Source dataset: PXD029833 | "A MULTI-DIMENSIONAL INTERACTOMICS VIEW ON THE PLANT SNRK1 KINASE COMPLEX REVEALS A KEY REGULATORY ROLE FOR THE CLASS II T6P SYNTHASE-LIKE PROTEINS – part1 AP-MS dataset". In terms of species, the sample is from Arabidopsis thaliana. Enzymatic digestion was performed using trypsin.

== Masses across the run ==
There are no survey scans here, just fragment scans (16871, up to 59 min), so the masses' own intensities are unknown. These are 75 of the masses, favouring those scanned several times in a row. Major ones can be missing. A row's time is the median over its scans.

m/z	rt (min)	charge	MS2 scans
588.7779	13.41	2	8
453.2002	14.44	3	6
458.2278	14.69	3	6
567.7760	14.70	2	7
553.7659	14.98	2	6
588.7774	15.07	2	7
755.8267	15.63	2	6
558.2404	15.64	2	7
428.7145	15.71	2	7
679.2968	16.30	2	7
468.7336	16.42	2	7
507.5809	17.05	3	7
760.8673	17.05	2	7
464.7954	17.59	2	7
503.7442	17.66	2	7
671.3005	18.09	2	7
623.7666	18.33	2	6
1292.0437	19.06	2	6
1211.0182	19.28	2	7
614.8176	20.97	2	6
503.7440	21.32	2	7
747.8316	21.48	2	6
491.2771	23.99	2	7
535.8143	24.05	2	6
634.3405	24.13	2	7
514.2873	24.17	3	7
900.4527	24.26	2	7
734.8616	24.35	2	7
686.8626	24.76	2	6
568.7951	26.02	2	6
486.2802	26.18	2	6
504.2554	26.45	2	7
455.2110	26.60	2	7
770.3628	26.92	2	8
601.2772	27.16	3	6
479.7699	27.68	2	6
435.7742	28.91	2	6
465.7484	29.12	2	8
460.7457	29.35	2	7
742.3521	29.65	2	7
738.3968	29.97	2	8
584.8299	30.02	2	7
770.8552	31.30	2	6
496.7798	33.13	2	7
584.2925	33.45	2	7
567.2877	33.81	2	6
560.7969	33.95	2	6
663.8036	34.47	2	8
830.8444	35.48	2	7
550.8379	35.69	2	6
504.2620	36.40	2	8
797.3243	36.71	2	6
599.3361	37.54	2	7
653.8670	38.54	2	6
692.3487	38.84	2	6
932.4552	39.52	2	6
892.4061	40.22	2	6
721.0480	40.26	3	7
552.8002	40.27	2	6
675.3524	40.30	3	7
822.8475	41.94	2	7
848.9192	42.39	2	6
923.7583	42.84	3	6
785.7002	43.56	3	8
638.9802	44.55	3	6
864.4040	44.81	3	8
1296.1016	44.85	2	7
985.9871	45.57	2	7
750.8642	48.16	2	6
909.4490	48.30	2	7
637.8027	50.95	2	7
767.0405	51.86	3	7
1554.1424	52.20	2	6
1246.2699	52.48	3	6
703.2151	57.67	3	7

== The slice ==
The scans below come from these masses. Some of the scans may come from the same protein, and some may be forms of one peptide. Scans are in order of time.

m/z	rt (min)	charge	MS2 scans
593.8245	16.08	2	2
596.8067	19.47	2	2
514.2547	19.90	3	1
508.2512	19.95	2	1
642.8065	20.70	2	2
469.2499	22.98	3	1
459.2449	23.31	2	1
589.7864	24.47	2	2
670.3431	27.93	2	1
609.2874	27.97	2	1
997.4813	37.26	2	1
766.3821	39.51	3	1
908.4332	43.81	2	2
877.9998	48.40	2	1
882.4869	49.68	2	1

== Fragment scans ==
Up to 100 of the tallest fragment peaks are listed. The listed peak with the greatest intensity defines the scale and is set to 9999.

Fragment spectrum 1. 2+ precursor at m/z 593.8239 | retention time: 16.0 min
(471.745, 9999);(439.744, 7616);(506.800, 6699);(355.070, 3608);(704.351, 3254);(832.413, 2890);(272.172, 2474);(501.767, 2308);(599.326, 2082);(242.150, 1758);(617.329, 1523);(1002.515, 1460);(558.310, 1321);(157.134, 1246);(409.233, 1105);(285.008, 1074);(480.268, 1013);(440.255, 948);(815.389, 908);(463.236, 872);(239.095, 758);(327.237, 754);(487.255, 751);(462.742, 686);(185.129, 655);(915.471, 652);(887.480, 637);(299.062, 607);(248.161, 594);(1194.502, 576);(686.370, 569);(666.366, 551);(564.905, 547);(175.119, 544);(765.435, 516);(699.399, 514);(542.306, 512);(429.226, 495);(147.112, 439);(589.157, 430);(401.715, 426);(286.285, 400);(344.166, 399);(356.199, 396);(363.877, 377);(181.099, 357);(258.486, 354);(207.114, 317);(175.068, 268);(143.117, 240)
Peak assignments:
175.119: y1 +R
272.172: y2 +P
409.233: y3 +H
480.268: y4 +A
617.329: y5 +H
704.351: y6 +S
832.413: y7 +Q
1002.515: y9 +GL
501.767: y9++
558.310: y10++ +L
185.129: b2 +AL
242.150: b3 +G
915.471: b9
463.236: y4-NH3
344.166: y6-NH3++
815.389: y7-NH3
157.134: a2
887.480: a9
First choice: ALGLQSHAHPR 99%
Protein: SNF1-related protein kinase catalytic subunit alpha KIN11 (KIN11, P92958)

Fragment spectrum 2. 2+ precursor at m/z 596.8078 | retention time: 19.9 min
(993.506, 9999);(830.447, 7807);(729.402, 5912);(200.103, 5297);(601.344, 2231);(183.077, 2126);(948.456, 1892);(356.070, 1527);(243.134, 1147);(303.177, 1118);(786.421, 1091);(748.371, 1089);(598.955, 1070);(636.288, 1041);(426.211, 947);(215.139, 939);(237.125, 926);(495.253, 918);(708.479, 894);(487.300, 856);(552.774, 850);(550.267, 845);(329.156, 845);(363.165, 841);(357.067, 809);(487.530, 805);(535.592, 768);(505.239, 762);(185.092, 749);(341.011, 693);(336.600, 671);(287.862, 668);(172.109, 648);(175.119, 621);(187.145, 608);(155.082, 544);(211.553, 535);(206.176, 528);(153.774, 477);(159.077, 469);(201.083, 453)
Peak assignments:
175.119: y1 +R
303.177: y3 +AG
487.300: y5 +AI
601.344: y6 +N
729.402: y8 +GA
830.447: y9 +T
993.506: y10 +Y
200.103: b2 +AQ
363.165: b3 +Y
552.774: y11-NH3++
183.077: b2-NH3
172.109: a2
159.077: int(TG)
First choice: AQYTGANAIAGR 99%
Protein: Small ribosomal subunit protein uS2z (RPSaA, Q08682)

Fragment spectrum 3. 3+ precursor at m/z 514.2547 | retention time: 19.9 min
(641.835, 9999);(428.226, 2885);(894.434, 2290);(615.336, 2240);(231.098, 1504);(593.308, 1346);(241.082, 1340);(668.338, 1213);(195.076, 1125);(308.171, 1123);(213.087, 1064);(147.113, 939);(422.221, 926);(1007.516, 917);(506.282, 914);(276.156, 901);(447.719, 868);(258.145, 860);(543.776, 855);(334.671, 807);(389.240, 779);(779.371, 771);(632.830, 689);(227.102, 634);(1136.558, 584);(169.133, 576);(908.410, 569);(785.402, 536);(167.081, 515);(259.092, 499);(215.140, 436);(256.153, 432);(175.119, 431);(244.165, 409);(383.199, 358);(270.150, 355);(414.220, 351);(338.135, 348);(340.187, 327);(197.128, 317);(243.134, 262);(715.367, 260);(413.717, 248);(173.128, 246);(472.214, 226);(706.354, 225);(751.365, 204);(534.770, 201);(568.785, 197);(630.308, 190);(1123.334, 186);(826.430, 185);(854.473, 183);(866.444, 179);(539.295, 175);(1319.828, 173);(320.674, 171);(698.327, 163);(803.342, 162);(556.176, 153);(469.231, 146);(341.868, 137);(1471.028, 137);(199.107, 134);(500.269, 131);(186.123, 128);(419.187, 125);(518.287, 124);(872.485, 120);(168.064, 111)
Peak assignments:
147.113: y1 +K
276.156: y2 +E
389.240: y3 +I
518.287: y4 +E
615.336: y5 +P
308.171: y5++
543.776: y9++
593.308: y10++ +V
641.835: y11++ +P
428.226: y11+++
706.354: y12++ +E
259.092: b2 +EE
668.338: b6
334.671: b6++
258.145: y2-H2O
500.269: y4-H2O
534.770: y9-H2O++
632.830: y11-H2O++
241.082: b2-H2O
338.135: b3-H2O
779.371: b7-H2O
908.410: b8-H2O
231.098: a2
169.133: int(PV-CO)
197.128: int(PV)
199.107: int(EP-CO)
215.140: int(EI-CO)
227.102: int(EP)
243.134: int(EI)
340.187: int(PEI)
469.231: int(EPEI)
472.214: int(RGEE)
539.295: int(PVRGE)
First choice: EEPVRGEEPEIEK 99%
Protein: DUF7798 domain-containing protein (At2g15860, A0A178VMJ6)

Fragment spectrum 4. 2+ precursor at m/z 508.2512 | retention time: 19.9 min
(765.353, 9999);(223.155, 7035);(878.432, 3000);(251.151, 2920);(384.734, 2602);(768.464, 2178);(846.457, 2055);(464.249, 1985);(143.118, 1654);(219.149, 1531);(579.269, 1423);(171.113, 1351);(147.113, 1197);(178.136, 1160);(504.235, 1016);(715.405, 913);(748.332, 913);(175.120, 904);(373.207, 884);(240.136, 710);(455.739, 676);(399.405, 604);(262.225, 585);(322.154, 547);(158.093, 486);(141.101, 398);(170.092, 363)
Peak assignments:
175.120: y1 +R
464.249: y4 +TTS
579.269: y5 +D
765.353: y6 +W
878.432: y7 +I
251.151: b2 +HI
158.093: y1-NH3
748.332: y6-NH3
223.155: a2
First choice: HIWDTTSR 99%
Protein: At2g43770 (At2g43770, O22826)

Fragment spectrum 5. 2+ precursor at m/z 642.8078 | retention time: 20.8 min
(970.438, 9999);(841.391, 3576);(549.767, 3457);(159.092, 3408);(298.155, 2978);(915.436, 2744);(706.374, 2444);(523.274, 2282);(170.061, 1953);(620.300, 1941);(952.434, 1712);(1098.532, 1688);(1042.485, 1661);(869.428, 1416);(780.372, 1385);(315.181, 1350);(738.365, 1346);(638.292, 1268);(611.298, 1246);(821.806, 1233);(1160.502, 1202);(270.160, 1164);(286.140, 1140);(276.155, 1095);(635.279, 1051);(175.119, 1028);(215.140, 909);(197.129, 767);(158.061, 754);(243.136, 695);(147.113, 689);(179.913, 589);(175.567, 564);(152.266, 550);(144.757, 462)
Peak assignments:
147.113: y1 +K
276.155: y2 +E
611.298: y5 +TSF
841.391: y7 +TE
970.438: y8 +E
1098.532: y9 +K
549.767: y9++
315.181: b2 +WK
952.434: y8-H2O
298.155: b2-NH3
159.092: imm. W
First choice: WKETETSFEK 99%
Protein: Transmembrane 9 superfamily member 3 (TMN3, Q9ZPS7)

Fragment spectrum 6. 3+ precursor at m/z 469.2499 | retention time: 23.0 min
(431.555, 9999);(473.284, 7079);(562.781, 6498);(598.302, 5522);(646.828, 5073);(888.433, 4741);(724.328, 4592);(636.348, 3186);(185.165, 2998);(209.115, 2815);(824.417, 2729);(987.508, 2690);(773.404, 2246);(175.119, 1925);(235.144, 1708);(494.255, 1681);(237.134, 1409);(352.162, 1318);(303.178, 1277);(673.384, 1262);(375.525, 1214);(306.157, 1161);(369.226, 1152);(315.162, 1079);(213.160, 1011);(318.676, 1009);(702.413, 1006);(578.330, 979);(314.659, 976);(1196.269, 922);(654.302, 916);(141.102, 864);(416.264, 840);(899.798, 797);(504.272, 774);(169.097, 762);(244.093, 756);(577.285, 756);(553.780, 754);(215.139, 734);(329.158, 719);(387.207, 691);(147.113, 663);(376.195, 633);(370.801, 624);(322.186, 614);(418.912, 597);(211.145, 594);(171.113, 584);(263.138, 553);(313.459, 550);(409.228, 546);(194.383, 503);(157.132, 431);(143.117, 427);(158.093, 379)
Peak assignments:
175.119: y1 +R
303.178: y3 +GA
416.264: y4 +L
473.284: y5 +G
636.348: y6 +Y
318.676: y6++
773.404: y7 +H
387.207: y7++
888.433: y8 +D
987.508: y9 +V
494.255: y9++
562.781: y10++ +H
375.525: y10+++
598.302: y11++ +A
646.828: y12++ +P
431.555: y12+++
211.145: b2 +IP
158.093: y1-NH3
553.780: y10-H2O++
141.102: int(PA-CO)
143.117: int(GL-CO)
169.097: int(PA)
171.113: int(GL)
237.134: int(HV)
306.157: int(PAH)
352.162: int(HVD)
First choice: IPAHVDHYGLGAR 99%
Protein: SNF1-related protein kinase catalytic subunit alpha KIN11 (KIN11, P92958)

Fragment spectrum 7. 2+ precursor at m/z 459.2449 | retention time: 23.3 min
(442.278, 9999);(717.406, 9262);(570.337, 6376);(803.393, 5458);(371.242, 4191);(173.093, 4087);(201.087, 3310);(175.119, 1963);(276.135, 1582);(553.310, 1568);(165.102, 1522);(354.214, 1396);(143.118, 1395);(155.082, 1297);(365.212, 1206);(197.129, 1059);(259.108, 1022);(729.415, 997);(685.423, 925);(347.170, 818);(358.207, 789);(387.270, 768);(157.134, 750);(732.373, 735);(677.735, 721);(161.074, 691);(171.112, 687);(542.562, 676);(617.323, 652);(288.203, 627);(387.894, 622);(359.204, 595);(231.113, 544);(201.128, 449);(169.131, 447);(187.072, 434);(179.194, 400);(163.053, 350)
Peak assignments:
175.119: y1 +R
371.242: y3 +PV
442.278: y4 +A
570.337: y5 +Q
717.406: y6 +F
359.204: y6++
201.087: b2 +AE
354.214: y3-NH3
553.310: y5-NH3
173.093: a2
197.129: int(PV)
276.135: int(FQ)
347.170: int(FQA)
First choice: AEFQAPVR 99%
Protein: Transmembrane 9 superfamily member 3 (TMN3, Q9ZPS7)

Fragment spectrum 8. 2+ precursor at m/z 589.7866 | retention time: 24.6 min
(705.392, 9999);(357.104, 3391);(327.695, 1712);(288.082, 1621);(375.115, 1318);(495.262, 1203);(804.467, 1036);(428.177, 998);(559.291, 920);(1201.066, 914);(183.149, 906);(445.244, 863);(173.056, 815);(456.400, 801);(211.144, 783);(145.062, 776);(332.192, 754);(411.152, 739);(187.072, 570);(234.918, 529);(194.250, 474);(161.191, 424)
Peak assignments:
332.192: y3 +ANK
495.262: y4 +Y
705.392: y6 +PL
804.467: y7 +V
173.056: b2 +DG
288.082: b3 +D
375.115: b4 +S
357.104: b4-H2O
145.062: a2
183.149: int(PL-CO)
211.144: int(PL)
445.244: int(PLYA)
559.291: int(PLYAN)
First choice: DGDSVPLYANK 99%
Protein: Transmembrane 9 superfamily member 3 (TMN3, Q9ZPS7)

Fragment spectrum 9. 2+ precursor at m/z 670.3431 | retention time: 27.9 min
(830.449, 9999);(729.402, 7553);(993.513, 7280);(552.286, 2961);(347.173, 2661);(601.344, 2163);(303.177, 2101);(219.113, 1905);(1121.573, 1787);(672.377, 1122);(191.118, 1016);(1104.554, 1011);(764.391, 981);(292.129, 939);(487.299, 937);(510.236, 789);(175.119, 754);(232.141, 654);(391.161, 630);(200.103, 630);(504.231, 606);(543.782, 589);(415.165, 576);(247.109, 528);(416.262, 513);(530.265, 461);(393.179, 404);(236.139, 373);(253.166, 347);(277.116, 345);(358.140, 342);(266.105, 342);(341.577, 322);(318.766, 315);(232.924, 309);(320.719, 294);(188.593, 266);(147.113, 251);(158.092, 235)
Against scan 2, this peptide measures about 147.07 Da heavier. The peaks in common include that scan's y1, y3, y5, y6, y8, y9 and y10. Shifted by that mass: that scan's b2 to 347.173 (b3 here), b3 to 510.236 (b4 here).
Peak assignments:
175.119: y1 +R
232.141: y2 +G
303.177: y3 +A
416.262: y4 +I
487.299: y5 +A
601.344: y6 +N
672.377: y7 +A
729.402: y8 +G
830.449: y9 +T
993.513: y10 +Y
1121.573: y11 +Q
219.113: b2 +FA
347.173: b3 +Q
510.236: b4 +Y
158.092: y1-NH3
1104.554: y11-NH3
552.286: y11-H2O++
191.118: a2
200.103: int(AQ)
292.129: int(QY)
393.179: int(QYT)
First choice: FAQYTGANAIAGR 99%
Protein: Small ribosomal subunit protein uS2z (RPSaA, Q08682)

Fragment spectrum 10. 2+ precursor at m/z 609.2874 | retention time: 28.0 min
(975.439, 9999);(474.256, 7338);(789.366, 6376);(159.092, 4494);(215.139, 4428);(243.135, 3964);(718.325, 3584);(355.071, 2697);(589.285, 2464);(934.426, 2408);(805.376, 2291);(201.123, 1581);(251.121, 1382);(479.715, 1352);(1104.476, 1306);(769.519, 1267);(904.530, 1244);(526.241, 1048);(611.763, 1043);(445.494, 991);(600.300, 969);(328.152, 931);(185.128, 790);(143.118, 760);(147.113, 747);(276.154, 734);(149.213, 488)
Peak assignments:
147.113: y1 +K
276.154: y2 +E
474.256: y4 +PT
589.285: y5 +D
718.325: y6 +E
789.366: y7 +A
975.439: y8 +W
1104.476: y9 +E
243.135: b2 +IE
479.715: y8-NH3++
215.139: a2
328.152: int(PTE)
159.092: imm. W
First choice: IEWAEDPTEK 99%
Protein: DUF7798 domain-containing protein (At2g15860, A0A178VMJ6)

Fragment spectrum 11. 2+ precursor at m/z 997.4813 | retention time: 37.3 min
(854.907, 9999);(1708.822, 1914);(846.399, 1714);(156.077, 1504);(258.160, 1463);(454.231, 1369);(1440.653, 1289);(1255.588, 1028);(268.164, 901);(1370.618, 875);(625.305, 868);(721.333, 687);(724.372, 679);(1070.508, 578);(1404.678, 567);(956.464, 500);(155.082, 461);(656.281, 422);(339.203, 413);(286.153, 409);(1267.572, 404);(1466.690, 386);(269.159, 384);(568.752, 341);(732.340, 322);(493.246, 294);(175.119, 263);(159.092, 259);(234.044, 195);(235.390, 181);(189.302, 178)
Peak assignments:
156.077: y1 +H
269.159: y2 +L
625.305: y5 +NNQ
724.372: y6 +V
956.464: y8 +TM
1070.508: y9 +N
1255.588: y11 +GQ
1370.618: y12 +D
721.333: y13++ +A
1708.822: y16 +PGL
854.907: y16++
286.153: b2 +WV
846.399: y16-NH3++
1466.690: b14-NH3
258.160: a2
155.082: int(PG)
268.164: int(PGL)
339.203: int(PGLA)
454.231: int(PGLAD)
159.092: imm. W
First choice: WVPGLADGQNTMVNNQLH 99%
Protein: SNF1-related protein kinase catalytic subunit alpha KIN11 (KIN11, P92958)

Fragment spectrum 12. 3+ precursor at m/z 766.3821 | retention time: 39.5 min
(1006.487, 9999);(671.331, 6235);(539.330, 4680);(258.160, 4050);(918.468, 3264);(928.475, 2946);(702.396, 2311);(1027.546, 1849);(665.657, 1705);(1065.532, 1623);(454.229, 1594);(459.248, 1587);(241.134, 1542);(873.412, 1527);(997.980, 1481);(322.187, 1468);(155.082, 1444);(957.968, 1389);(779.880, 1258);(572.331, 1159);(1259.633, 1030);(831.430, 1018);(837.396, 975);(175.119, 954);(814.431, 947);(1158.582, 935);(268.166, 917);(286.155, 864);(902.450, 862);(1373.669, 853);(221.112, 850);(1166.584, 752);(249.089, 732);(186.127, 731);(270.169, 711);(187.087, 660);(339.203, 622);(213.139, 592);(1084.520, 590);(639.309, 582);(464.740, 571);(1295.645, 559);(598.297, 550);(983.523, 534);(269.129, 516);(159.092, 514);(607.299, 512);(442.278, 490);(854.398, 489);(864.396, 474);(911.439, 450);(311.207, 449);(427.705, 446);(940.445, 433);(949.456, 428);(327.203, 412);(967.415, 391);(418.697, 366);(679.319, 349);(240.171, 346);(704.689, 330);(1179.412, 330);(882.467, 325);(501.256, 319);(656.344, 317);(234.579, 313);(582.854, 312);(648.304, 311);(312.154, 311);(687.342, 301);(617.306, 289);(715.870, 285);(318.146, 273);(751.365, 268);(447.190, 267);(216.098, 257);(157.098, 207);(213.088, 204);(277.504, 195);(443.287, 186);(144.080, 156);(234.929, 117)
Relative to scan 11, this peptide measures about 303.18 Da heavier. Shared peaks include scan 11's b2. Shifted by that mass: scan 11's y1 to 459.248 (y3 here), y2 to 572.331 (y4 here), y5 to 928.475 (y7 here), y6 to 1027.546 (y8 here), y8 to 1259.633 (y10 here).
Peak assignments:
175.119: y1 +R
322.187: y2 +F
459.248: y3 +H
572.331: y4 +L
814.431: y6 +NQ
928.475: y7 +N
464.740: y7++
1027.546: y8 +V
1158.582: y9 +M
1259.633: y10 +T
1373.669: y11 +N
687.342: y11++
751.365: y12++ +Q
779.880: y13++ +G
837.396: y14++ +D
957.968: y17++ +GLA
1006.487: y18++ +P
671.331: y18+++
286.155: b2 +WV
911.439: y7-NH3
864.396: y15-NH3++
949.456: y17-NH3++
997.980: y18-NH3++
258.160: a2
155.082: int(PG)
216.098: int(NT)
268.166: int(PGL)
339.203: int(PGLA)
454.229: int(PGLAD)
159.092: imm. W
First choice: WVPGLADGQNTMVNNQLHFR 99%
Protein: SNF1-related protein kinase catalytic subunit alpha KIN11 (KIN11, P92958)
Apparently also in the isolation window: M[Oxidation]TPTKPMVVETFSEYPPLGR (3+), giving b2 249.089, y4 442.278, b4 447.190, y5 539.330, y6 702.396, y7 831.430, b8 902.450, y8 918.468, y9 1065.532, y10 1166.584

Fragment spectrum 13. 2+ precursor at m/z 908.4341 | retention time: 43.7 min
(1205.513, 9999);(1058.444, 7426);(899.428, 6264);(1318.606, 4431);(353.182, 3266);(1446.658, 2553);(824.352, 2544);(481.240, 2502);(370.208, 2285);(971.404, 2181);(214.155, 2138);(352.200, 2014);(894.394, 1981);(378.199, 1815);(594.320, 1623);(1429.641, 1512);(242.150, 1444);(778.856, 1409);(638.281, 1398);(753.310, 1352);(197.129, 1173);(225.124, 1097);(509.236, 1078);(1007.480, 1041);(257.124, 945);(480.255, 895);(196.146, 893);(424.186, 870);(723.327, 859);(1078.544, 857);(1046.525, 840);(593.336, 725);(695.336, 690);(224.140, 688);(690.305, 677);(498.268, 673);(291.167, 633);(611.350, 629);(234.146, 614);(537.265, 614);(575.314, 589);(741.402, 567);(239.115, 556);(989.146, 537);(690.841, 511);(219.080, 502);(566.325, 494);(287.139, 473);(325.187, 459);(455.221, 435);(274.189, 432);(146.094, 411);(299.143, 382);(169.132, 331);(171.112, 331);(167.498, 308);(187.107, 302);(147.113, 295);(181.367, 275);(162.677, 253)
Peak assignments:
147.113: y1 +K
234.146: y2 +S
291.167: y3 +G
378.199: y4 +S
509.236: y5 +M
638.281: y6 +E
753.310: y7 +D
824.352: y8 +A
971.404: y9 +F
1058.444: y10 +S
1205.513: y11 +F
1318.606: y12 +L
1446.658: y13 +Q
242.150: b2 +QI
370.208: b3 +Q
498.268: b4 +Q
611.350: b5 +L
1429.641: y13-NH3
778.856: y14-H2O++
224.140: b2-H2O
225.124: b2-NH3
352.200: b3-H2O
353.182: b3-NH3
480.255: b4-H2O
481.240: b4-NH3
593.336: b5-H2O
594.320: b5-NH3
741.402: b6-NH3
1046.525: b9-NH3
214.155: a2
899.428: prec-H2O++
219.080: int(MS)
257.124: int(QQ)
First choice: QIQQLFSFADEMSGSK 99%
Protein: DUF7798 domain-containing protein (At2g15860, A0A178VMJ6)

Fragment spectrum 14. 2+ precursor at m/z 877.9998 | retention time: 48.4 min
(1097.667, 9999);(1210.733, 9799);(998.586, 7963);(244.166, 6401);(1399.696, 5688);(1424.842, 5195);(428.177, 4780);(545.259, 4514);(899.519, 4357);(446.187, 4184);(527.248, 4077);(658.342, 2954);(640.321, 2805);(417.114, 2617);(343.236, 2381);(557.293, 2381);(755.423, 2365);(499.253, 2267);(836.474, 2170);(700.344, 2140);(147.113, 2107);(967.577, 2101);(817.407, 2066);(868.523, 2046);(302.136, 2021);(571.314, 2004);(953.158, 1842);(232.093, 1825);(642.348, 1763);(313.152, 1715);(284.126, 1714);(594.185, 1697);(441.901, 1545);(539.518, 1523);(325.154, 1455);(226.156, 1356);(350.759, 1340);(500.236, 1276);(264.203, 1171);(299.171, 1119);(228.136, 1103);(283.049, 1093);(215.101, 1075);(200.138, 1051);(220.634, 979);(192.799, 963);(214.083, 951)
Peak assignments:
147.113: y1 +K
244.166: y2 +P
343.236: y3 +V
899.519: y9
998.586: y10 +V
1097.667: y11 +V
1210.733: y12 +I
1424.842: y14 +DV
232.093: b3 +SGS
446.187: b5 +VD
545.259: b6 +V
658.342: b7 +I
226.156: y2-H2O
214.083: b3-H2O
313.152: b4-H2O
428.177: b5-H2O
527.248: b6-H2O
640.321: b7-H2O
284.126: int(SVD-H2O)
302.136: int(SVD)
First choice: SGSVDVIVVDSVAALVPK 99%
Protein: DNA repair protein recA homolog 3, mitochondrial (At2g19490, Q9ZUP2) (or a close relative)

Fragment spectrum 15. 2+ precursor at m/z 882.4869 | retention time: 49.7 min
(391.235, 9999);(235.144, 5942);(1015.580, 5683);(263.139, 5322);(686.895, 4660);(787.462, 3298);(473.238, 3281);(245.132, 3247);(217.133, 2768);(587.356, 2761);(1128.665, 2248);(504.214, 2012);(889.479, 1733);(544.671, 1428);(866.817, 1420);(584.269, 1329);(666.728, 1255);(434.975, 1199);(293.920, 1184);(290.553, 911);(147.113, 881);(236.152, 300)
Peak assignments:
147.113: y1 +K
391.235: y3 +PF
587.356: y5 +PV
787.462: y7 +SL
1015.580: y9 +DL
1128.665: y10 +L
686.895: y12++ +PF
263.139: b2 +VY
245.132: b2-H2O
235.144: a2
473.238: int(PFLD)
First choice: VYEPFLDLSLPVPFK 99%
Protein: Ubiquitin carboxyl-terminal hydrolase 2 (UBP2, Q8W4N3)

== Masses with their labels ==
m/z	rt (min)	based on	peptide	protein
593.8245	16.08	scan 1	ALGLQSHAHPR	KIN11
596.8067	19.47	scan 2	AQYTGANAIAGR	RPSaA
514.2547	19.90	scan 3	EEPVRGEEPEIEK	DUF7798 domain-containing protein (A0A178VMJ6)
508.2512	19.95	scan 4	HIWDTTSR	At2g43770 (O22826)
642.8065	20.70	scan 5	WKETETSFEK	TMN3
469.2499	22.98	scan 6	IPAHVDHYGLGAR	KIN11
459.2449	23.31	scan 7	AEFQAPVR	TMN3
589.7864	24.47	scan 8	DGDSVPLYANK	TMN3
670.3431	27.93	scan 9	FAQYTGANAIAGR	RPSaA
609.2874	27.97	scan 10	IEWAEDPTEK	DUF7798 domain-containing protein (A0A178VMJ6)
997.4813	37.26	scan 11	WVPGLADGQNTMVNNQLH	KIN11
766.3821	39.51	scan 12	WVPGLADGQNTMVNNQLHFR	KIN11
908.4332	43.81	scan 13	QIQQLFSFADEMSGSK	DUF7798 domain-containing protein (A0A178VMJ6)
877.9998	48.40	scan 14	SGSVDVIVVDSVAALVPK	At2g19490 (or a close relative)
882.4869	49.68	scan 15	VYEPFLDLSLPVPFK	UBP2

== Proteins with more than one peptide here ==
- Scans 1, 6, 11 and 12: 4 peptides of SNF1-related protein kinase catalytic subunit alpha KIN11 (KIN11, P92958). These scans cover residues 372-384, 394-404 and 433-452 of its 512 residues.
- Scans 2 and 9: 2 peptides of Small ribosomal subunit protein uS2z (RPSaA, Q08682). These scans cover residues 94-106 of its 298 residues.
- Scans 3, 10 and 13: 3 peptides of DUF7798 domain-containing protein (At2g15860, A0A178VMJ6). These scans cover residues 17-29, 288-303 and 407-416 of its 512 residues.
- Scans 5, 7 and 8: 3 peptides of Transmembrane 9 superfamily member 3 (TMN3, Q9ZPS7). These scans cover residues 33-43, 201-210 and 425-432 of its 592 residues.